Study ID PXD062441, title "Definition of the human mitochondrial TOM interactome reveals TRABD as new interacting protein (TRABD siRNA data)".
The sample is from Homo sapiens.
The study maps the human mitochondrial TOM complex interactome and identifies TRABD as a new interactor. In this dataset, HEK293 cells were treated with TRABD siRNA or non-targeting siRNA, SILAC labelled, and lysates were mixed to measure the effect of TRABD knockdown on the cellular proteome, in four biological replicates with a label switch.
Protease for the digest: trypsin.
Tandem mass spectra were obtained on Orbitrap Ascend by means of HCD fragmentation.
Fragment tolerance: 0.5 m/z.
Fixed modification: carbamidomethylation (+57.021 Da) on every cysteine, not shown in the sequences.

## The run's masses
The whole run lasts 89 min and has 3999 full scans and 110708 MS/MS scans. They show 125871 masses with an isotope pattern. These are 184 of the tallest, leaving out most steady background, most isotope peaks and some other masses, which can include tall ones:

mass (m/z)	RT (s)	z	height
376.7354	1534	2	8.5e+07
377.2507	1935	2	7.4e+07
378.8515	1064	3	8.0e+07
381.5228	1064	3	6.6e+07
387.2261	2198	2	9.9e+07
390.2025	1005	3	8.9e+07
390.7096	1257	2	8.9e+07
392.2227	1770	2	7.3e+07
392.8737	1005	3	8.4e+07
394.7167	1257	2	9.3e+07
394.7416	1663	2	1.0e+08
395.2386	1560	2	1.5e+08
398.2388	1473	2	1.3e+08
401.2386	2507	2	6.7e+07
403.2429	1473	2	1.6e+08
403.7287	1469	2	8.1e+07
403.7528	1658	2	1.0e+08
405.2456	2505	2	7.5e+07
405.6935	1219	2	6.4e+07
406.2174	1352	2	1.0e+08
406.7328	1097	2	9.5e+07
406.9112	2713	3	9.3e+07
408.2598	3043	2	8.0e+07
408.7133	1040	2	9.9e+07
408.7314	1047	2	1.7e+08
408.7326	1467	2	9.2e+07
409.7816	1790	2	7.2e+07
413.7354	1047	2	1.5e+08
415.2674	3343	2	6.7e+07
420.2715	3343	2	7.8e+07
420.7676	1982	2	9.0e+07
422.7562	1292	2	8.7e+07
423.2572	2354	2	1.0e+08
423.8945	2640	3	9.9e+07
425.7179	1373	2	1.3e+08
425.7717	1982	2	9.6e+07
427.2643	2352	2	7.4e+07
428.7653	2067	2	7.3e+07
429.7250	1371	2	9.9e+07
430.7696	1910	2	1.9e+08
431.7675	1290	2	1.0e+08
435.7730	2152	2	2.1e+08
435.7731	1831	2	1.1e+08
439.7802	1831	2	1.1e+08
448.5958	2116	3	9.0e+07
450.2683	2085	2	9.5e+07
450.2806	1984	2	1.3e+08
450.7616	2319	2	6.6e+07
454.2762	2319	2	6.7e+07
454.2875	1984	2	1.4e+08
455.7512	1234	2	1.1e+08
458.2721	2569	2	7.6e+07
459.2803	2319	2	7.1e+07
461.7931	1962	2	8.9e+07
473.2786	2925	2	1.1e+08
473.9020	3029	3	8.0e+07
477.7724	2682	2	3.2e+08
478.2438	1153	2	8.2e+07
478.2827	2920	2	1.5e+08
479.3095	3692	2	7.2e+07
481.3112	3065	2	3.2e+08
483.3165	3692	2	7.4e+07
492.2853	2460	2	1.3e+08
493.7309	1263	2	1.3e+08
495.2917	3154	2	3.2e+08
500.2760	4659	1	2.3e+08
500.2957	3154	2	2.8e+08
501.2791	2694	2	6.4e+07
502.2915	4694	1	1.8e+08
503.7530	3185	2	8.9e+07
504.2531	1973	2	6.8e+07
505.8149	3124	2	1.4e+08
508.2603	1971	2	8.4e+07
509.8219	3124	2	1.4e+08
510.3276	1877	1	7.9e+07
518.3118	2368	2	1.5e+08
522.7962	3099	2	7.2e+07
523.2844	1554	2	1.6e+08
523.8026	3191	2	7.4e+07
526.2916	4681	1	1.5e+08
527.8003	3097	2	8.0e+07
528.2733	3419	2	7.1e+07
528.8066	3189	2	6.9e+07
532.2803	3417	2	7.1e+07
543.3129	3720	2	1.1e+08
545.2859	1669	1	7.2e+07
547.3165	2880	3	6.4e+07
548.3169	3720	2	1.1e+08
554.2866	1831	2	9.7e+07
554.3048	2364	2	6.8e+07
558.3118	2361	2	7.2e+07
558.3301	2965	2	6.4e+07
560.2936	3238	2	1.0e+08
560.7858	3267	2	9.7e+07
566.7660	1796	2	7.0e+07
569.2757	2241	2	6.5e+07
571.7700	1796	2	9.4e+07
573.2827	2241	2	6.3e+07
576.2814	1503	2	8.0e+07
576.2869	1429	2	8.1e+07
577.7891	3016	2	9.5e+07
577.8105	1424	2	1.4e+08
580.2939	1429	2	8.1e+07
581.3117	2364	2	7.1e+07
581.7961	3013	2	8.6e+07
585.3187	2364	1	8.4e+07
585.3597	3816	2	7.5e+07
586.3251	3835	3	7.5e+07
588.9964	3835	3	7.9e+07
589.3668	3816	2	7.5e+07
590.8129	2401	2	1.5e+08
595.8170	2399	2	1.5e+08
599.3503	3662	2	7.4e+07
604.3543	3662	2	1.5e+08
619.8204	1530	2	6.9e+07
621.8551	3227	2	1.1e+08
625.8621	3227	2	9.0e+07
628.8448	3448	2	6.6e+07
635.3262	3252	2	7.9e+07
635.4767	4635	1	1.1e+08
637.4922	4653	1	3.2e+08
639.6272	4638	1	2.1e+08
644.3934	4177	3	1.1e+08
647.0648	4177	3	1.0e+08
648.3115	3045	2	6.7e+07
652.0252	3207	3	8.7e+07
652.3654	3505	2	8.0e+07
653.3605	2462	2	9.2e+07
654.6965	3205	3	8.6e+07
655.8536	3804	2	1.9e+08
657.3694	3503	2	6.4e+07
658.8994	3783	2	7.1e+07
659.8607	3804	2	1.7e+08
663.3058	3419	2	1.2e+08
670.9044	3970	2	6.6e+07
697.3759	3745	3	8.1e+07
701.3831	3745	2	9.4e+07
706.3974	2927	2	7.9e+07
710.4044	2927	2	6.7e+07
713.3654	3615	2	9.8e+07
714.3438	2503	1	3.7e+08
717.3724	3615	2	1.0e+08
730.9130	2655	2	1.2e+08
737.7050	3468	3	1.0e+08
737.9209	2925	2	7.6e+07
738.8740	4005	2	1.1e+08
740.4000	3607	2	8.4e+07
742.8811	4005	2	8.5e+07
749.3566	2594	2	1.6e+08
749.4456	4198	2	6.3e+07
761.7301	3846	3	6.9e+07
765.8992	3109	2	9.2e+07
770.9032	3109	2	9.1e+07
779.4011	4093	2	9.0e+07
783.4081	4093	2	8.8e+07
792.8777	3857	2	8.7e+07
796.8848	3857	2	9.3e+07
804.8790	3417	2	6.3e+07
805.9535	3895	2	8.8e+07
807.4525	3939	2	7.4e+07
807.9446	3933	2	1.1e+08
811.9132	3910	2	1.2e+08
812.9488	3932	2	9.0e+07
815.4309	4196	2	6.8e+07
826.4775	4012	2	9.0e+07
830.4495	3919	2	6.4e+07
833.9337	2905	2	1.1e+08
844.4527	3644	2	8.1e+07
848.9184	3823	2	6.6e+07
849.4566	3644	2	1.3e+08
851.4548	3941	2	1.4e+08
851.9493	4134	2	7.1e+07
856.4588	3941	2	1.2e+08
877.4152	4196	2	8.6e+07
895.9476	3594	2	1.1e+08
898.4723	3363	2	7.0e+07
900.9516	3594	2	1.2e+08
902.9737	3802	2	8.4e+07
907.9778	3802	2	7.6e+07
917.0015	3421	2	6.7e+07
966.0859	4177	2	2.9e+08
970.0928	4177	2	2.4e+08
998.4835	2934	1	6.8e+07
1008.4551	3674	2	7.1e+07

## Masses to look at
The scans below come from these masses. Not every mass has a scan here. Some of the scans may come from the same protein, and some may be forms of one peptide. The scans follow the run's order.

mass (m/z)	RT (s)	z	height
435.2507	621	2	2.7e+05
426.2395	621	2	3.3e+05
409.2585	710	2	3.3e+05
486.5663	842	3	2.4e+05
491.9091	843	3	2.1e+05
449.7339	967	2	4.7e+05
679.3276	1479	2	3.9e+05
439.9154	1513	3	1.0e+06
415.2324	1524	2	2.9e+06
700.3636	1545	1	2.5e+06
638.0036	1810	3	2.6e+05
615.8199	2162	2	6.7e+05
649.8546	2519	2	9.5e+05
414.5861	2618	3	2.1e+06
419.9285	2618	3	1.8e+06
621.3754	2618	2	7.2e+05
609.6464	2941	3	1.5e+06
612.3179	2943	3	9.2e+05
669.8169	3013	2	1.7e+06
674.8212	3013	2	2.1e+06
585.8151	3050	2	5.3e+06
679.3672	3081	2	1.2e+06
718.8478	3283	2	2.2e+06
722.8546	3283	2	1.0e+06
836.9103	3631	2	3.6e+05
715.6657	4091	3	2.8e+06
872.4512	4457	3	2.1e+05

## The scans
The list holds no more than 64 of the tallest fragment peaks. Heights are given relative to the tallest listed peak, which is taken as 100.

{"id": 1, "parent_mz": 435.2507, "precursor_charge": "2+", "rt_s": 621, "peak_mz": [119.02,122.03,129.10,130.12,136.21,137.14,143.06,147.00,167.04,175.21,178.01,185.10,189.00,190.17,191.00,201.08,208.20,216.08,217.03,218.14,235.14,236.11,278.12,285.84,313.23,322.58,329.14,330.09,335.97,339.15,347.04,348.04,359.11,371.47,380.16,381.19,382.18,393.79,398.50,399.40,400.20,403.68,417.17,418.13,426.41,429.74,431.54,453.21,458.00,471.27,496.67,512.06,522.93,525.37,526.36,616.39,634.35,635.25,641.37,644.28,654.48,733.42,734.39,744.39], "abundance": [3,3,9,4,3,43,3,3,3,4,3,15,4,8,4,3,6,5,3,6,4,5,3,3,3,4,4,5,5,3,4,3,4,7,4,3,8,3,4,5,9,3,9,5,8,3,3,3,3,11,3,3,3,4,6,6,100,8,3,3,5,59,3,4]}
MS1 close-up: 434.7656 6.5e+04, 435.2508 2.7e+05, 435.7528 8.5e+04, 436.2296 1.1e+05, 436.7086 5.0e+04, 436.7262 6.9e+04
Peptide: K[+8.0142]VYASQR[+10.0083]
P(correct): 99%
From: Large ribosomal subunit protein uL4 (RPL4, P36578)
Annotation: 185.10 y1; 313.23 y2; 400.20 y3; 471.27 y4; 634.35 y5; 733.42 y6; 616.39 y5-18; 218.14 b2-18; 208.20 a2; 382.18 y3-18 or b3-17; 635.25 y5 isotope; 734.39 y6 isotope

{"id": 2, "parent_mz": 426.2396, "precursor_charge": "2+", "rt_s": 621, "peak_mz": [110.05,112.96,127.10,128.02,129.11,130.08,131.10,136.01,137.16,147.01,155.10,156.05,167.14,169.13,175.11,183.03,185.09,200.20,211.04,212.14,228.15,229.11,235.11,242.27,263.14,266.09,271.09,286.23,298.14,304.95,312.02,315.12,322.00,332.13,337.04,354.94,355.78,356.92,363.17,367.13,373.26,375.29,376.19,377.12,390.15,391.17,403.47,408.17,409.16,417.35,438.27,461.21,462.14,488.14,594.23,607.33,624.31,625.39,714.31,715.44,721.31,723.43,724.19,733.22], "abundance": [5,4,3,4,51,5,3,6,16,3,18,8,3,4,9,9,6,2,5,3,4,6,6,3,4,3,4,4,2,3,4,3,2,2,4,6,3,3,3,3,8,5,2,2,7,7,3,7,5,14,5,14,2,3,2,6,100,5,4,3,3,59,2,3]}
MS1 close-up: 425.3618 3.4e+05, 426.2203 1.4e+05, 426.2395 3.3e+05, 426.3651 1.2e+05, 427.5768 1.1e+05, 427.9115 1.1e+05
Peptide: KVYASQR
P(correct): 99%
From: Large ribosomal subunit protein uL4 (RPL4, P36578)
Annotation: 175.11 y1; 390.15 y3; 461.21 y4; 624.31 y5; 723.43 y6; 228.15 b2; 391.17 b3; 211.04 b2-17; 200.20 a2; 363.17 a3; 373.26 b3-18 or y3-17; 417.35 p-18^2+; 136.01 imm. Y; 625.39 y5 isotope

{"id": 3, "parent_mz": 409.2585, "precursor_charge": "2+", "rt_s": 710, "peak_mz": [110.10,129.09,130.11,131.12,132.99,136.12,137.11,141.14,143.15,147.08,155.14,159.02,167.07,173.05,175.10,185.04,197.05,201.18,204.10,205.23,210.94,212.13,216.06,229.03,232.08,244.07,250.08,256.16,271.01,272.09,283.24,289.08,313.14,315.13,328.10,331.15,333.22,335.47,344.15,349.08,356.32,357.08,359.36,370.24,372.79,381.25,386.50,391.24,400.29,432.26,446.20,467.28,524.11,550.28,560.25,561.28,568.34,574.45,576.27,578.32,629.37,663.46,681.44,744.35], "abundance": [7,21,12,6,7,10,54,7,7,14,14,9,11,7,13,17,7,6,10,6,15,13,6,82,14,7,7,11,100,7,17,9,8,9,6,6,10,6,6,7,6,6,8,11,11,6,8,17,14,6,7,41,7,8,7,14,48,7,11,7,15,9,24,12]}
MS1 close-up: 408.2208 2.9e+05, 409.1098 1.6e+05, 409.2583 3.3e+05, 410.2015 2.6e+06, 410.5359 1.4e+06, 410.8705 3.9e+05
Peptide: K[+8.0142]LTPSAGK[+8.0142]
P(correct): 99%
From: Proliferation marker protein Ki-67 (MKI67, P46013)
Annotation: 155.14 y1; 212.13 y2; 283.24 y3; 370.24 y4; 467.28 y5; 568.34 y6; 681.44 y7; 250.08 b2; 663.46 b7; 137.11 y1-18; 550.28 y6-18; 333.22 b3-18; 400.29 p-18^2+

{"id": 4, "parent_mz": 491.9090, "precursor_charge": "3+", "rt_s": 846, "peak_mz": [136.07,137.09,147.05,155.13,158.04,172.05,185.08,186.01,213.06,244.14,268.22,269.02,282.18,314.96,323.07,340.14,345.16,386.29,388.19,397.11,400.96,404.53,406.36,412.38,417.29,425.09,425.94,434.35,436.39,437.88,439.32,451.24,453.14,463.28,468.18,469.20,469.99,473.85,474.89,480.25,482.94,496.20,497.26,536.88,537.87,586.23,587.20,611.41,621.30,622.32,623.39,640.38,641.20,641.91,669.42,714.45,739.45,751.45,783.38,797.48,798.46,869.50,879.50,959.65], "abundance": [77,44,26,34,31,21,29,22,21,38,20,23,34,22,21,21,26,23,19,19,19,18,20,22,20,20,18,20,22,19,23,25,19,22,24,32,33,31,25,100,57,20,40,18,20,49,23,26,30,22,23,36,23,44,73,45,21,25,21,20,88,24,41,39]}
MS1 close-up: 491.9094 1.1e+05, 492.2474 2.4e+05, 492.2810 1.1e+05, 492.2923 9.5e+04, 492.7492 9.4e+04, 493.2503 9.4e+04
Peptide: SSQPDPDK[+8.0142]NPASSK[+8.0142]
P(correct): 75%
Lower-ranked matches: anything else (prob. 25%)
From: Proliferation marker protein Ki-67 (MKI67, P46013), if the peptide is right
Annotation: 155.13 y1; 497.26 y5; 611.41 y6; 959.65 y9; 480.25 y9^2+; 586.23 y11^2+; 147.05 a2; 537.87 y10^2+ or b10^2+

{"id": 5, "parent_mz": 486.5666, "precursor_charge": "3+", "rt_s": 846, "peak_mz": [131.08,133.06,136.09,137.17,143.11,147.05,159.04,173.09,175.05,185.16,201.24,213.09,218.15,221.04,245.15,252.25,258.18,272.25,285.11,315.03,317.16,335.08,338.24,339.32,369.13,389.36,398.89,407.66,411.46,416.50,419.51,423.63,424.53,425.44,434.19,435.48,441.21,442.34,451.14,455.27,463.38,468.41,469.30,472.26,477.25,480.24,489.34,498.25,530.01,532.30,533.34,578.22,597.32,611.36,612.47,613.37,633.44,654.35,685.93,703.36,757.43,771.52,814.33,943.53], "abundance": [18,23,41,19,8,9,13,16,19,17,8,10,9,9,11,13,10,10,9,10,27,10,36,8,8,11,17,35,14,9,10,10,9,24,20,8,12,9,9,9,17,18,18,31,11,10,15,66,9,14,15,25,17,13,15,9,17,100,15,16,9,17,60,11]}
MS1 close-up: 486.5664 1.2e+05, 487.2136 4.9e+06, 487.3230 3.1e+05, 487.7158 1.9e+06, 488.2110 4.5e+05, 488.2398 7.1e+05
Peptide: SSQPDPDKNPASSK
P(correct): 99%
From: Proliferation marker protein Ki-67 (MKI67, P46013)
Annotation: 489.34 y5; 423.63 y8^2+; 943.53 y9; 472.26 y9^2+; 530.01 y10^2+; 578.22 y11^2+; 685.93 y13^2+; 175.05 b2; 285.11 b3-18; 498.25 b5-17; 147.05 y1 or a2

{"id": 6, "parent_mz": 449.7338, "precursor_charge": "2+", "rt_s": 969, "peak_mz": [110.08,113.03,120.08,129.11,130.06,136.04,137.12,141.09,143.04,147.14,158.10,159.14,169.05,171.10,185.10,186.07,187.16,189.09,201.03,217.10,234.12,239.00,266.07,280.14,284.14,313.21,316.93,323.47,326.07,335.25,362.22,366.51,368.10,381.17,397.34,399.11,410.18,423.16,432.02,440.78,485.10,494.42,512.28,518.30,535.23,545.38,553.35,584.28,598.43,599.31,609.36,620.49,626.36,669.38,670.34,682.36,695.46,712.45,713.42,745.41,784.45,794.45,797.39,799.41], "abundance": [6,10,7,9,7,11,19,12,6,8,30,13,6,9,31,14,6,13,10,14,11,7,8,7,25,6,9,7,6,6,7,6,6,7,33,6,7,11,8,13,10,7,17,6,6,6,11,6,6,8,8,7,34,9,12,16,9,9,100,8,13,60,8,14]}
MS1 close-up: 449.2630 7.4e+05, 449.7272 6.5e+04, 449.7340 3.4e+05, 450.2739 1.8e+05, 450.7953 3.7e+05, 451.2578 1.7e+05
Peptide: NASNDIVR[+10.0083]
P(correct): 99%
From: 26S proteasome non-ATPase regulatory subunit 1 (PSMD1, Q99460)
Annotation: 185.10 y1; 284.14 y2; 397.34 y3; 512.28 y4; 626.36 y5; 713.42 y6; 784.45 y7; 186.07 b2; 609.36 y5-17; 169.05 b2-17; 485.10 b5-17; 158.10 a2; 440.78 p-18^2+

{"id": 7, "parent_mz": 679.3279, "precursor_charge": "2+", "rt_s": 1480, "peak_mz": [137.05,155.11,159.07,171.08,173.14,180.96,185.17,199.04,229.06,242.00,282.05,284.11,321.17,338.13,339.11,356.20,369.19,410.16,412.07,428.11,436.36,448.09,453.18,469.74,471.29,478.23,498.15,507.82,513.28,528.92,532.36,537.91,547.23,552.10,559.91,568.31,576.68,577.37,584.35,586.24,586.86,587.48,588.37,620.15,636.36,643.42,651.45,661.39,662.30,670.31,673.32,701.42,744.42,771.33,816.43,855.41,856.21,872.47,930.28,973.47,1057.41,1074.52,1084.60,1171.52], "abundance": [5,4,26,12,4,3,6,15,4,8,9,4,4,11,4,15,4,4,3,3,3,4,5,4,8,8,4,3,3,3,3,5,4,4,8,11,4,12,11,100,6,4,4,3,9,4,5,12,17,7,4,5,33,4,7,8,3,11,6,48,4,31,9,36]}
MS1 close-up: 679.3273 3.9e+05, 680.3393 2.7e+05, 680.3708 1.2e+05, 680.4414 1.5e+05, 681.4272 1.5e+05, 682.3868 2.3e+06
Peptide: SVPTTQCLDNSK[+8.0142]
P(correct): 99%
From: Proliferation marker protein Ki-67 (MKI67, P46013)
Annotation: 155.11 y1; 356.20 y3; 471.29 y4; 584.35 y5; 744.42 y6; 872.47 y7; 973.47 y8; 1074.52 y9; 537.91 y9^2+; 1171.52 y10; 586.24 y10^2+; 284.11 b3; 137.05 y1-18; 338.13 y3-18; 453.18 y4-18; 855.41 y7-17; 478.23 y8-18^2+; 1057.41 y9-17; 577.37 y10-18^2+; 159.07 a2; 670.31 p-18^2+

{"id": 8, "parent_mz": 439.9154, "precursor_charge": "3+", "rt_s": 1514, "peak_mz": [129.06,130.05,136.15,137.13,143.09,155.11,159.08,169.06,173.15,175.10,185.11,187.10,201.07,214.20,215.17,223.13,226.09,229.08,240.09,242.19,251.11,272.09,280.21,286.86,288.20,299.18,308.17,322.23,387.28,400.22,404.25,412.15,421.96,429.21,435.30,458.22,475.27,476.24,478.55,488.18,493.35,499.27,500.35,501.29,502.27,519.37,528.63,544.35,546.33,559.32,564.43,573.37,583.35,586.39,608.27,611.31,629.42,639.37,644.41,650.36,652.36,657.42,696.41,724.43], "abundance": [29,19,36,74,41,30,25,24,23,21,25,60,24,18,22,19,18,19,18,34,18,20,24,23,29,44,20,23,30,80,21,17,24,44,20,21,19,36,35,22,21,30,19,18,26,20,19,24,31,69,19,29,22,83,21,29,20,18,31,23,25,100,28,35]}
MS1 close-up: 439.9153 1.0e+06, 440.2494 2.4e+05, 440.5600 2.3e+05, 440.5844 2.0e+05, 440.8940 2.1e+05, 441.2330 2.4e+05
Peptide: QK[+8.0142]LDPAASVTGSK[+8.0142]
P(correct): 99%
From: Proliferation marker protein Ki-67 (MKI67, P46013)
Annotation: 155.11 y1; 242.19 y2; 299.18 y3; 400.22 y4; 499.27 y5; 586.39 y6; 657.42 y7; 493.35 b4; 137.13 y1-18; 475.27 b4-18; 476.24 b4-17

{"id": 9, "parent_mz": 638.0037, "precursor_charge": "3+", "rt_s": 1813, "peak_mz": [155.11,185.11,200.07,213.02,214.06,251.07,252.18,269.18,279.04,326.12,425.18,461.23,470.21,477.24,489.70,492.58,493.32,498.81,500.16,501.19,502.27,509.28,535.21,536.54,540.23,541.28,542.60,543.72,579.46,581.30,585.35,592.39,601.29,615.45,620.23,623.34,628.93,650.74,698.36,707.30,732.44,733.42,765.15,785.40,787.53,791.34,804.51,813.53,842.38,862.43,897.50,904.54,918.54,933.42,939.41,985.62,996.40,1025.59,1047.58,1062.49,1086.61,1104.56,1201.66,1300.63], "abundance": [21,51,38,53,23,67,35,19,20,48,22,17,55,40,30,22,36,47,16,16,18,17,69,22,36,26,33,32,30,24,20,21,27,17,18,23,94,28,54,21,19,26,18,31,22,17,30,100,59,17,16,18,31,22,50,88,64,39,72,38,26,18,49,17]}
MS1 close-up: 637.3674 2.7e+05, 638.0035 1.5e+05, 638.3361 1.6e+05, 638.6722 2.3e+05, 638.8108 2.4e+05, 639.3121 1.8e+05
Peptide: ASQPDLVDTPTSSK[+8.0142]PQPK[+8.0142]
P(correct): 99%
From: Proliferation marker protein Ki-67 (MKI67, P46013)
Annotation: 155.11 y1; 252.18 y2; 477.24 y4; 787.53 y7; 985.62 y9; 493.32 y9^2+; 1086.61 y10; 1201.66 y11; 601.29 y11^2+; 1300.63 y12; 707.30 y13^2+; 765.15 y14^2+; 813.53 y15^2+; 542.60 y15^3+; 585.35 y16^3+; 592.39 y11-18^2+; 804.51 y15-18^2+; 269.18 b3-18; 650.74 y12^2+ or b13^2+

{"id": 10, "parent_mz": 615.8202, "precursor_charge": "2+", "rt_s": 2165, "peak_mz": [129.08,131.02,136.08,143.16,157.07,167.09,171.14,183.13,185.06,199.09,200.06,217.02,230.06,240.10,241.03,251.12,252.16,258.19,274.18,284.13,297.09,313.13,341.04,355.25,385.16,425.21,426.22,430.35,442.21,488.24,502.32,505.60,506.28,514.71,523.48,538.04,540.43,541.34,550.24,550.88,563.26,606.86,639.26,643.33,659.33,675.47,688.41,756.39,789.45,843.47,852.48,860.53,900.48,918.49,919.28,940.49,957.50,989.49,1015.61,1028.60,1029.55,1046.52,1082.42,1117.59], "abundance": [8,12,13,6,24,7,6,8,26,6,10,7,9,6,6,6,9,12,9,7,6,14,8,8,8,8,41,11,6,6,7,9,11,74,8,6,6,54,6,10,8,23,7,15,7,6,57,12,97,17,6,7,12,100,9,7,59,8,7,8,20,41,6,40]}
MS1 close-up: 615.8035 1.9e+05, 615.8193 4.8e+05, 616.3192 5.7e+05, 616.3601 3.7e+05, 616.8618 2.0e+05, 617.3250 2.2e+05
Peptide: IAQETFDAAVR[+10.0083]
P(correct): 99%
From: Armadillo repeat-containing protein 6 (ARMC6, Q6NXE6)
Annotation: 284.13 y2; 355.25 y3; 426.22 y4; 541.34 y5; 688.41 y6; 789.45 y7; 918.49 y8; 1046.52 y9; 1117.59 y10; 313.13 b3; 442.21 b4; 900.48 y8-18; 514.71 y9-18^2+; 550.24 y10-18^2+; 425.21 b4-17; 157.07 a2; 185.06 y1 or b2; 1029.55 b10-17 or y9-17; 606.86 p-18^2+

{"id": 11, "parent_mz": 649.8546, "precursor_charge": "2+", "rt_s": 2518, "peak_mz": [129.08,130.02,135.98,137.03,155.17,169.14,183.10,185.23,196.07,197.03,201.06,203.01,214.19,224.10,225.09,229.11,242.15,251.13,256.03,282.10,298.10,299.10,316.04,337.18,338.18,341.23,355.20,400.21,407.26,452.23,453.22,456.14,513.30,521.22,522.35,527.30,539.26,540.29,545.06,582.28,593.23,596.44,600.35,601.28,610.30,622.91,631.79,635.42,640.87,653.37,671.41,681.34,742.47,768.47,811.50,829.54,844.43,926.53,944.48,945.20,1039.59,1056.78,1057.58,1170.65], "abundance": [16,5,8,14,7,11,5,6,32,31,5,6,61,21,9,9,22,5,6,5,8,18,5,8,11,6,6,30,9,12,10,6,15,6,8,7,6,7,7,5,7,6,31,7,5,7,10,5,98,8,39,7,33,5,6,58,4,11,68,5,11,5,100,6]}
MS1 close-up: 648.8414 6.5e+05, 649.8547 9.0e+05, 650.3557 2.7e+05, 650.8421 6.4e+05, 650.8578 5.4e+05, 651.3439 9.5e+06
Peptide: QILDSAASLTGSK[+8.0142]
P(correct): 99%
From: Proliferation marker protein Ki-67 (MKI67, P46013)
Annotation: 155.17 y1; 299.10 y3; 400.21 y4; 513.30 y5; 600.35 y6; 671.41 y7; 742.47 y8; 829.54 y9; 944.48 y10; 1057.58 y11; 1170.65 y12; 355.20 b3; 137.03 y1-18; 282.10 y3-17; 582.28 y6-18; 653.37 y7-18; 811.50 y9-18; 926.53 y10-18; 337.18 b3-18; 338.18 b3-17; 452.23 b4-18; 539.26 b5-18; 540.29 b5-17; 610.30 b6-18; 681.34 b7-18; 768.47 b8-18; 214.19 a2; 224.10 b2-18 or y2-18; 242.15 y2 or b2; 1039.59 b11-18 or y11-18; 640.87 p-18^2+; 601.28 y6 isotope

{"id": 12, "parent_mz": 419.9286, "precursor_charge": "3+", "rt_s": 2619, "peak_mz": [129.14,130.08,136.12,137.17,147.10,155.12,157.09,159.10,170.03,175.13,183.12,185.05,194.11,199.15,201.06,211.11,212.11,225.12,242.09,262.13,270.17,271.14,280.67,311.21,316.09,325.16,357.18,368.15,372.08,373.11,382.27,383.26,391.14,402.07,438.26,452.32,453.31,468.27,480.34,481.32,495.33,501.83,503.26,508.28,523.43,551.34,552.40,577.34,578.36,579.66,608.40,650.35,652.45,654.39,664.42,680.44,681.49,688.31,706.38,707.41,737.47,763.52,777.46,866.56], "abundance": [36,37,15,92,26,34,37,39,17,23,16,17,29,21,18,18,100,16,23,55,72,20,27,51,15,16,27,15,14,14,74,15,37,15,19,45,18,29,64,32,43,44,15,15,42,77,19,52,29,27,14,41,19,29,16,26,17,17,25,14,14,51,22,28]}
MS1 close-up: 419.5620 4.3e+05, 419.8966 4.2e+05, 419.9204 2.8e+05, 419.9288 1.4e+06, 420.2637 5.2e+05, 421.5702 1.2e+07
Peptide: VGVK[+8.0142]EELLAVGK[+8.0142]
P(correct): 99%
From: Proliferation marker protein Ki-67 (MKI67, P46013)
Annotation: 155.12 y1; 212.11 y2; 311.21 y3; 382.27 y4; 495.33 y5; 608.40 y6; 737.47 y7; 866.56 y8; 501.83 y9^2+; 551.34 y10^2+; 157.09 b2; 650.35 b6; 763.52 b7; 137.17 y1-18; 194.11 y2-18; 503.26 b5-18; 129.14 a2; 383.26 y4 isotope

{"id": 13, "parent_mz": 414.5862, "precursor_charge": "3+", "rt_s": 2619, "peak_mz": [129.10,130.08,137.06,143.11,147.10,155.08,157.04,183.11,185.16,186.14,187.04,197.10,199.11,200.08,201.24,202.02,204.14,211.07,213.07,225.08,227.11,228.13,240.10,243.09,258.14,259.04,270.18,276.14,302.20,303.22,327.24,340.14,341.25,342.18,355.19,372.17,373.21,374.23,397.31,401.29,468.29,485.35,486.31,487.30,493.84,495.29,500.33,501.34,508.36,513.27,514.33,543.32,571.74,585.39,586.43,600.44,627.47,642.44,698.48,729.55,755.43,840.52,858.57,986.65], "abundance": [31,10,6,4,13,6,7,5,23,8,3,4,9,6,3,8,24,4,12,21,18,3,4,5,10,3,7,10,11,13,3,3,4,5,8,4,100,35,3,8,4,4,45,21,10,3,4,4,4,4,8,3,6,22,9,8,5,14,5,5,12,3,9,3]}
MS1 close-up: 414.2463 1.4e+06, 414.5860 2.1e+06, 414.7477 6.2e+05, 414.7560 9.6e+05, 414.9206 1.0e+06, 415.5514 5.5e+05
Relative to scan 12, the neutral mass is about 16.03 Da lighter. The peaks in common include scan 12's b2. Shifted by that mass, divided by the ion's charge: scan 12's y9^2+ to 493.84, y10^2+ to 543.32.
Peptide: VGVKEELLAVGK
P(correct): 99%
From: Proliferation marker protein Ki-67 (MKI67, P46013)
Annotation: 147.10 y1; 204.14 y2; 303.22 y3; 374.23 y4; 487.30 y5; 600.44 y6; 729.55 y7; 858.57 y8; 986.65 y9; 493.84 y9^2+; 543.32 y10^2+; 157.04 b2; 513.27 b5; 642.44 b6; 755.43 b7; 495.29 b5-18; 129.10 a2 or y1-18

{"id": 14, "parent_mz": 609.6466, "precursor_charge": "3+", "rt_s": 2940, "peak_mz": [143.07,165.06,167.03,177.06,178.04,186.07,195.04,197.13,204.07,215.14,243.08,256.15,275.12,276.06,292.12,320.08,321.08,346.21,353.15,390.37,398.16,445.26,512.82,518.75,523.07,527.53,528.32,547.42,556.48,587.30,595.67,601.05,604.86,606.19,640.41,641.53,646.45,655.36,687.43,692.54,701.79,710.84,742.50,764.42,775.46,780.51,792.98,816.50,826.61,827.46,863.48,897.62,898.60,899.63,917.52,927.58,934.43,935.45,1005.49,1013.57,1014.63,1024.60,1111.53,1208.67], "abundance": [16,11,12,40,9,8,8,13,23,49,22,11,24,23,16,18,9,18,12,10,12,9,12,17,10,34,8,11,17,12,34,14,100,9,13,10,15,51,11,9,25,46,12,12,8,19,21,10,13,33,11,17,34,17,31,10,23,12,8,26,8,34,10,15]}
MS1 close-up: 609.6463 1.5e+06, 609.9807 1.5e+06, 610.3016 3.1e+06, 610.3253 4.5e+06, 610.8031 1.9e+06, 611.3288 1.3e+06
Peptide: ELFQTPGHTEELVAAGK
P(correct): 99%
From: Proliferation marker protein Ki-67 (MKI67, P46013)
Annotation: 204.07 y2; 275.12 y3; 346.21 y4; 445.26 y5; 687.43 y7; 816.50 y8; 917.52 y9; 527.53 y10^2+; 1111.53 y11; 556.48 y11^2+; 1208.67 y12; 604.86 y12^2+; 655.36 y13^2+; 792.98 y15^2+; 243.08 b2; 186.07 y2-18; 547.42 y11-18^2+; 646.45 y13-18^2+; 215.14 a2

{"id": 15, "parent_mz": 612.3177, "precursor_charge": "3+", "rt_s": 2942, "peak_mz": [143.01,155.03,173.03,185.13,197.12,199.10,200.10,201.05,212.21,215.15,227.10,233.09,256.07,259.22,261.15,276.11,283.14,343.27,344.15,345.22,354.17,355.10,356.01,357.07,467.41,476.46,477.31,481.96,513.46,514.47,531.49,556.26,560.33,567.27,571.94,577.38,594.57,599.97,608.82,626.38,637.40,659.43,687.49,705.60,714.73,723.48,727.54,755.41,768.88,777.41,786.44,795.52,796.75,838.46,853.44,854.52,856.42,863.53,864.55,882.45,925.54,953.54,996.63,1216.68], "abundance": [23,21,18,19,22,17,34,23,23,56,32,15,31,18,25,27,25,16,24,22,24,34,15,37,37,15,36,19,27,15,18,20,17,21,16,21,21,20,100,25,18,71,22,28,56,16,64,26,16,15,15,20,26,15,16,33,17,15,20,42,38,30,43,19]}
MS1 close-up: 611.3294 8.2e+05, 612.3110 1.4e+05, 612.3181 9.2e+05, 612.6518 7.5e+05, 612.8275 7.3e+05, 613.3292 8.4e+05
Compared with scan 14, the neutral mass is about 8.01 Da heavier. Shifted by that mass, divided by the ion's charge: that scan's y2 to 212.21, y3 to 283.14, y4 to 354.17, y9 to 925.54, y11^2+ to 560.33.
Peptide: ELFQTPGHTEELVAAGK[+8.0142]
P(correct): 99%
From: Proliferation marker protein Ki-67 (MKI67, P46013)
Annotation: 155.03 y1; 212.21 y2; 283.14 y3; 354.17 y4; 925.54 y9; 355.10 y10^3+; 560.33 y11^2+; 1216.68 y12; 608.82 y12^2+; 659.43 y13^2+; 723.48 y14^2+; 853.44 y16^2+; 599.97 y12-18^2+; 755.41 b7-18; 626.38 b11-18^2+; 215.15 a2

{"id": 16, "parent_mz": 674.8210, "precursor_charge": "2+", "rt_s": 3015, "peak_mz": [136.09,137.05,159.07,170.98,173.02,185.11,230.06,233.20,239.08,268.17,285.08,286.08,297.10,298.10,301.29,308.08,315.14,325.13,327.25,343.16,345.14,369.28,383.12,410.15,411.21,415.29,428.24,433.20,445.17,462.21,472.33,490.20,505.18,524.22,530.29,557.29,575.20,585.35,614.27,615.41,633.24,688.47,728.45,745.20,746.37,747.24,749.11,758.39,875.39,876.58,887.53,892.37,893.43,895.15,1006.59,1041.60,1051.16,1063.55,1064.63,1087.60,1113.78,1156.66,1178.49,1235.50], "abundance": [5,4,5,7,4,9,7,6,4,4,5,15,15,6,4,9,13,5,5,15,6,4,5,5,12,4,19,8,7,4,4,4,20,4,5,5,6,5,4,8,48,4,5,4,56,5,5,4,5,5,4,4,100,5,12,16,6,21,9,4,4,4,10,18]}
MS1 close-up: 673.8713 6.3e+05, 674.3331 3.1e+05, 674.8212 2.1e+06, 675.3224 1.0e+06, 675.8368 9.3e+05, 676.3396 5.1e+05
Peptide: LGDGLFLQCCR[+10.0083]
P(correct): 99%
From: Isocitrate dehydrogenase [NAD] subunit gamma, mitochondrial (IDH3G, P51553)
Annotation: 185.11 y1; 345.14 y2; 505.18 y3; 633.24 y4; 746.37 y5; 893.43 y6; 1006.59 y7; 1063.55 y8; 1178.49 y9; 1235.50 y10; 170.98 b2; 286.08 b3; 343.16 b4; 875.39 y6-18; 268.17 b3-18; 325.13 b4-18; 585.35 b6-18; 315.14 a4; 428.24 a5; 688.47 a7; 747.24 y5 isotope; 1064.63 y8 isotope

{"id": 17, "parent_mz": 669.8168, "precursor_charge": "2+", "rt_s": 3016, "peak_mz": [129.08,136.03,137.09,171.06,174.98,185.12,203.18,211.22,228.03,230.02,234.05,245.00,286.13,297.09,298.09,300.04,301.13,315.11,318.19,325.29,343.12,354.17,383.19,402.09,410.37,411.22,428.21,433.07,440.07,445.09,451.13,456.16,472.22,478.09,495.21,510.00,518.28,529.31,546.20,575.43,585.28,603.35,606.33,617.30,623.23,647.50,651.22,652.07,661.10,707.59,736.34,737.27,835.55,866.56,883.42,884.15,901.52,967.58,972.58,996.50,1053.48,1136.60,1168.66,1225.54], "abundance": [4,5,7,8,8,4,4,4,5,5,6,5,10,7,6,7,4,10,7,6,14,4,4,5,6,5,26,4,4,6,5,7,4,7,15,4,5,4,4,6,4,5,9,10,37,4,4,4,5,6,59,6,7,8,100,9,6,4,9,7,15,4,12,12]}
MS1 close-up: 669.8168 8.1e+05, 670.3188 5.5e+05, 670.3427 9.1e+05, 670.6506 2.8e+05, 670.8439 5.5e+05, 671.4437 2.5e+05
Against scan 16, the neutral mass is about 10.01 Da lighter. The peaks in common include scan 16's b2, b3 and b4. Moved by the same mass: that scan's y1 to 174.98, y3 to 495.21, y4 to 623.23, y5 to 736.34, y6 to 883.42.
Peptide: LGDGLFLQCCR
P(correct): 99%
From: Isocitrate dehydrogenase [NAD] subunit gamma, mitochondrial (IDH3G, P51553)
Annotation: 174.98 y1; 495.21 y3; 623.23 y4; 736.34 y5; 883.42 y6; 996.50 y7; 1053.48 y8; 1168.66 y9; 1225.54 y10; 171.06 b2; 286.13 b3; 343.12 b4; 456.16 b5; 603.35 b6; 318.19 y2-17; 478.09 y3-17; 606.33 y4-17; 325.29 b4-18; 585.28 b6-18; 315.11 a4; 428.21 a5; 737.27 y5 isotope

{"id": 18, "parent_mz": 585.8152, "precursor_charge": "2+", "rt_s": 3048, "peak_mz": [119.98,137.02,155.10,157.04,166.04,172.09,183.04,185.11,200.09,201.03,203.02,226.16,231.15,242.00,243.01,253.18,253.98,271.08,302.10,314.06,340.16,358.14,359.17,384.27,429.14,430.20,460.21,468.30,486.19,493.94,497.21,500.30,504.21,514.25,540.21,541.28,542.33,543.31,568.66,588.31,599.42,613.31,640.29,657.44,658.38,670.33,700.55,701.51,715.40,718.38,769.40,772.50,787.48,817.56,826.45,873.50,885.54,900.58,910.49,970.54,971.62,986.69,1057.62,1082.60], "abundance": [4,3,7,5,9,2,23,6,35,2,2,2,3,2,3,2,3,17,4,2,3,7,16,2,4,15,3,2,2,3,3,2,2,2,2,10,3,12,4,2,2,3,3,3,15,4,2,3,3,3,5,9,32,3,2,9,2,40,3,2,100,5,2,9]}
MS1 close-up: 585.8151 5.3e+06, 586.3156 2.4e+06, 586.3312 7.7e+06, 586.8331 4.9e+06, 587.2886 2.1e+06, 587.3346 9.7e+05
Peptide: AQALEDLAGFK[+8.0142]
P(correct): 50%
Lower-ranked matches: AQAIEDLAGFK[+8.0142] (prob. 50%)
From: Proliferation marker protein Ki-67 (MKI67, P46013)
Annotation under the best match: 155.10 y1; 302.10 y2; 359.17 y3; 430.20 y4; 543.31 y5; 658.38 y6; 787.48 y7; 900.58 y8; 971.62 y9; 200.09 b2; 271.08 b3; 384.27 b4; 137.02 y1-18; 640.29 y6-18; 769.40 y7-18; 1082.60 y10-17; 541.28 y10-18^2+; 183.04 b2-17; 253.18 b3-18; 172.09 a2; 119.98 imm. F

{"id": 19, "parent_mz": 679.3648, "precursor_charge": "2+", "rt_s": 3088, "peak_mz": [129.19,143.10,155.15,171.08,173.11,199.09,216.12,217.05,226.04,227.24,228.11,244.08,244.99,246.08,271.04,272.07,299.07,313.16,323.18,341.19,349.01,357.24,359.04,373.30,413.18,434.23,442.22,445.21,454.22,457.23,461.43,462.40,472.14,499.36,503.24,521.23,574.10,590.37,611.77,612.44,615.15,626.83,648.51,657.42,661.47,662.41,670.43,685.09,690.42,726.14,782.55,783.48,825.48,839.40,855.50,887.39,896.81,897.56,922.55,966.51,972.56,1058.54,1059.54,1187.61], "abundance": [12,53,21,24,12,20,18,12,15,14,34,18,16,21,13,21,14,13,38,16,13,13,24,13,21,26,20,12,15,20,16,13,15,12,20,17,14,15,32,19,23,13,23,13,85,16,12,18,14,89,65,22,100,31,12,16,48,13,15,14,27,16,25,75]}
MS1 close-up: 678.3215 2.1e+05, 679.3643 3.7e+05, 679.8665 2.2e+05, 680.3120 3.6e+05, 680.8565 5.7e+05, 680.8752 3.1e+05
Peptide: AVGASFPLYEPAK[+8.0142]
P(correct): 99%
From: Proliferation marker protein Ki-67 (MKI67, P46013)
Annotation: 155.15 y1; 226.04 y2; 323.18 y3; 825.48 y7; 413.18 y7^2+; 972.56 y8; 1059.54 y9; 1187.61 y11; 171.08 b2; 228.11 b3; 299.07 b4; 434.23 y4-18; 143.10 a2; 670.43 p-18^2+

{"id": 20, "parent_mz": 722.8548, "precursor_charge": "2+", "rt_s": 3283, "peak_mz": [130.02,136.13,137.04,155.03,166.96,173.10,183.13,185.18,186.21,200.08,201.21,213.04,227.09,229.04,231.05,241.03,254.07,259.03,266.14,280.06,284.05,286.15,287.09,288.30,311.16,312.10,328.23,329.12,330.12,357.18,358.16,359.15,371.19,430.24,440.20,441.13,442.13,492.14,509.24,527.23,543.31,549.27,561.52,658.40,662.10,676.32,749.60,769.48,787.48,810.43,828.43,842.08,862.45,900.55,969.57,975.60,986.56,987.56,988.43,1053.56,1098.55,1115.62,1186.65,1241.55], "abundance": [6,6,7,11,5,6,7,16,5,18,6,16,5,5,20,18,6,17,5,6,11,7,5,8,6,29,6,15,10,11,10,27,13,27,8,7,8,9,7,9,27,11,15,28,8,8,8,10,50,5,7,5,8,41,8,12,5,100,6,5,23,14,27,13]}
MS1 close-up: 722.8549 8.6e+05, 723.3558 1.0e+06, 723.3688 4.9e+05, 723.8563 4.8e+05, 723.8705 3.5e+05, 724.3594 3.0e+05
Peptide: EEAQSLEDLAGFK[+8.0142]
P(correct): 99%
From: Proliferation marker protein Ki-67 (MKI67, P46013)
Annotation: 155.03 y1; 359.15 y3; 543.31 y5; 787.48 y7; 900.55 y8; 987.56 y9; 1115.62 y10; 1186.65 y11; 259.03 b2; 330.12 b3; 769.48 y7-18; 969.57 y9-18; 1098.55 y10-17; 241.03 b2-18; 312.10 b3-18; 440.20 b4-18; 527.23 b5-18; 231.05 a2; 430.24 y4 or a4; 658.40 y6 or b6; 988.43 y9 isotope

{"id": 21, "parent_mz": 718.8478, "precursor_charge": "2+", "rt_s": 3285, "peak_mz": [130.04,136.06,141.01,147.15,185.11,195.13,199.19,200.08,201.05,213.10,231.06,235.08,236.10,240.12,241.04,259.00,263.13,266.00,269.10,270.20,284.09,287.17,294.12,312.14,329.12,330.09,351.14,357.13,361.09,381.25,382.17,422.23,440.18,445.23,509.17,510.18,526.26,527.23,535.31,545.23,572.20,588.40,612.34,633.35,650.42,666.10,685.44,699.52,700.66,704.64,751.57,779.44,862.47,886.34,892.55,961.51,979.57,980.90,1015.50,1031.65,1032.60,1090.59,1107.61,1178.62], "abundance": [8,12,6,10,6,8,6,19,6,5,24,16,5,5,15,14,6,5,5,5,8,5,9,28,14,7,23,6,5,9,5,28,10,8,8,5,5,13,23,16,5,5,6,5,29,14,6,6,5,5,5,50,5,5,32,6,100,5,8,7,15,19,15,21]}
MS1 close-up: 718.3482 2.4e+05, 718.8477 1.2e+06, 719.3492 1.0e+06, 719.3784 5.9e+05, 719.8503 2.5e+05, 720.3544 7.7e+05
Compared with scan 20, the neutral mass is about 8.01 Da lighter. Shared peaks include scan 20's b2. Shifted by that mass: scan 20's y1 to 147.15, y3 to 351.14, y5 to 535.31, y7 to 779.44, y8 to 892.55.
Peptide: EEAQSLEDLAGFK
P(correct): 99%
From: Proliferation marker protein Ki-67 (MKI67, P46013)
Annotation: 147.15 y1; 294.12 y2; 351.14 y3; 422.23 y4; 535.31 y5; 650.42 y6; 779.44 y7; 892.55 y8; 979.57 y9; 1107.61 y10; 1178.62 y11; 259.00 b2; 545.23 b5; 1015.50 b9; 130.04 y1-17; 633.35 y6-17; 381.25 y7-18^2+; 961.51 y9-18; 1090.59 y10-17; 241.04 b2-18; 312.14 b3-18; 440.18 b4-18; 527.23 b5-18; 231.06 a2

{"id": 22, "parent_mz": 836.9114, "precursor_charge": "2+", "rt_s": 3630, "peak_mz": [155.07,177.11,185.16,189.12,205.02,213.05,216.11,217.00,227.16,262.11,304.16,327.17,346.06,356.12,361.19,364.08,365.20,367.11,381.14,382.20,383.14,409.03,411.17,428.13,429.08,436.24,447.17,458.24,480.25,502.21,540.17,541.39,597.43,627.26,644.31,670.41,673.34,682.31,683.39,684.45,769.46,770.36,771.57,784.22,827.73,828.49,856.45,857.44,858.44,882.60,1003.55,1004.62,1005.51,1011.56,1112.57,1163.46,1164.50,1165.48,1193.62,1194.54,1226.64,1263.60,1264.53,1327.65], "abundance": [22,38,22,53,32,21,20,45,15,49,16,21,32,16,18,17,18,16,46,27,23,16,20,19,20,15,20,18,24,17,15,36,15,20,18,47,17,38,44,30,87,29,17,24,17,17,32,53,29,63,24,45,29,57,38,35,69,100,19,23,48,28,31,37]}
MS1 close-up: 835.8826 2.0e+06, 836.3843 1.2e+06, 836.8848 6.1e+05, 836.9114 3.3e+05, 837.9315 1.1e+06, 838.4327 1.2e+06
Peptide: SEETNTEIVECILK[+8.0142]
P(correct): 99%
From: Proliferation marker protein Ki-67 (MKI67, P46013)
Annotation: 155.07 y1; 381.14 y3; 541.39 y4; 670.41 y5; 769.46 y6; 882.60 y7; 1011.56 y8; 1112.57 y9; 1226.64 y10; 1327.65 y11; 217.00 b2; 346.06 b3; 447.17 b4; 1003.55 b9; 429.08 b4-18; 644.31 b6-18; 189.12 a2; 827.73 p-18^2+; 770.36 y6 isotope

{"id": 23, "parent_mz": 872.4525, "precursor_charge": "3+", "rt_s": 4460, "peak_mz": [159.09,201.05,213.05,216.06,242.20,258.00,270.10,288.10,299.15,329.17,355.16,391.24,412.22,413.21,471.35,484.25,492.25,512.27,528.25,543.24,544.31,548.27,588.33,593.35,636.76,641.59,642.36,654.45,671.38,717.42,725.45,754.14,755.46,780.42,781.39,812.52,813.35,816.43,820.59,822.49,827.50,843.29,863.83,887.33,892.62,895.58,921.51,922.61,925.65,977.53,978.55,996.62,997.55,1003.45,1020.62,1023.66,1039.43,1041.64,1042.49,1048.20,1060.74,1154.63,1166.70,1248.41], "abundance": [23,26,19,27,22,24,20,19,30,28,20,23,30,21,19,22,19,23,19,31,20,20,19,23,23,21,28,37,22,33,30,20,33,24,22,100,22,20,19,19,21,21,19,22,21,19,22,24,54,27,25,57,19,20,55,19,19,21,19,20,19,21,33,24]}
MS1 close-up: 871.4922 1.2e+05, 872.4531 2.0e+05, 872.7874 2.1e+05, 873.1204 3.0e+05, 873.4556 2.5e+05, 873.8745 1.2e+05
Peptide: TNLYQDDAVTGEAAGLALGLVMLGSK[+8.0142]
P(correct): 99%
From: 26S proteasome non-ATPase regulatory subunit 1 (PSMD1, Q99460)
Annotation: 242.20 y2; 299.15 y3; 412.22 y4; 543.24 y5; 642.36 y6; 755.46 y7; 812.52 y8; 925.65 y9; 996.62 y10; 1166.70 y12; 216.06 b2; 329.17 b3; 492.25 b4; 921.51 b8; 1020.62 b9; 725.45 b14^2+; 754.14 b15^2+; 1003.45 b9-17; 654.45 b12^2+ or y14^2+; 813.35 y8 isotope; 997.55 y10 isotope

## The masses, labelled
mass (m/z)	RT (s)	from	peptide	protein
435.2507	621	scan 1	K[+8.0142]VYASQR[+10.0083]	RPL4
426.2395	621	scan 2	KVYASQR	RPL4
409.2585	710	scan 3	K[+8.0142]LTPSAGK[+8.0142]	MKI67
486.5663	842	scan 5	SSQPDPDKNPASSK	MKI67
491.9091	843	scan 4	SSQPDPDK[+8.0142]NPASSK[+8.0142] (uncertain)	MKI67, if the peptide is right
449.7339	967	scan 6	NASNDIVR[+10.0083]	PSMD1
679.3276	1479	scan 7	SVPTTQCLDNSK[+8.0142]	MKI67
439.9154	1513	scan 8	QK[+8.0142]LDPAASVTGSK[+8.0142]	MKI67
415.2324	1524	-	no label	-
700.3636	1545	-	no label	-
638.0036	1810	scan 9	ASQPDLVDTPTSSK[+8.0142]PQPK[+8.0142]	MKI67
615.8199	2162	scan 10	IAQETFDAAVR[+10.0083]	ARMC6
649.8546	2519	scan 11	QILDSAASLTGSK[+8.0142]	MKI67
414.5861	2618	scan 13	VGVKEELLAVGK	MKI67
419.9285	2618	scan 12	VGVK[+8.0142]EELLAVGK[+8.0142]	MKI67
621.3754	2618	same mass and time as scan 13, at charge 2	VGVKEELLAVGK	MKI67
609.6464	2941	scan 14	ELFQTPGHTEELVAAGK	MKI67
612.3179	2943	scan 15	ELFQTPGHTEELVAAGK[+8.0142]	MKI67
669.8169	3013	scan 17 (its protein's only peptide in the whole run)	LGDGLFLQCCR	IDH3G (rests on one peptide)
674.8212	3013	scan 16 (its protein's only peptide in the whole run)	LGDGLFLQCCR[+10.0083]	IDH3G (rests on one peptide)
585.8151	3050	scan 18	AQALEDLAGFK[+8.0142] (I or L uncertain)	MKI67
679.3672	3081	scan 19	AVGASFPLYEPAK[+8.0142]	MKI67
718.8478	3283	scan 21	EEAQSLEDLAGFK	MKI67
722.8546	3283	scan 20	EEAQSLEDLAGFK[+8.0142]	MKI67
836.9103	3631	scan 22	SEETNTEIVECILK[+8.0142]	MKI67
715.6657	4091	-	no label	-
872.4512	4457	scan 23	TNLYQDDAVTGEAAGLALGLVMLGSK[+8.0142]	PSMD1

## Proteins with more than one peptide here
- Scans 3, 5, 7, 8, 9, 11, 12, 13, 14, 15, 18, 19, 20, 21 and 22: 12 peptides of Proliferation marker protein Ki-67 (MKI67, P46013). These scans cover residues 220-231, 332-344, 893-906, 1032-1043, 1094-1106, 1165-1172, 1218-1245, 1440-1452, 1617-1630, 1682-1694 and 1739-1756 of its 3256 residues. Scan 4 may belong here too.
- Scans 6 and 23: 2 peptides of 26S proteasome non-ATPase regulatory subunit 1 (PSMD1, Q99460). These scans cover residues 467-474 and 499-524 of its 953 residues.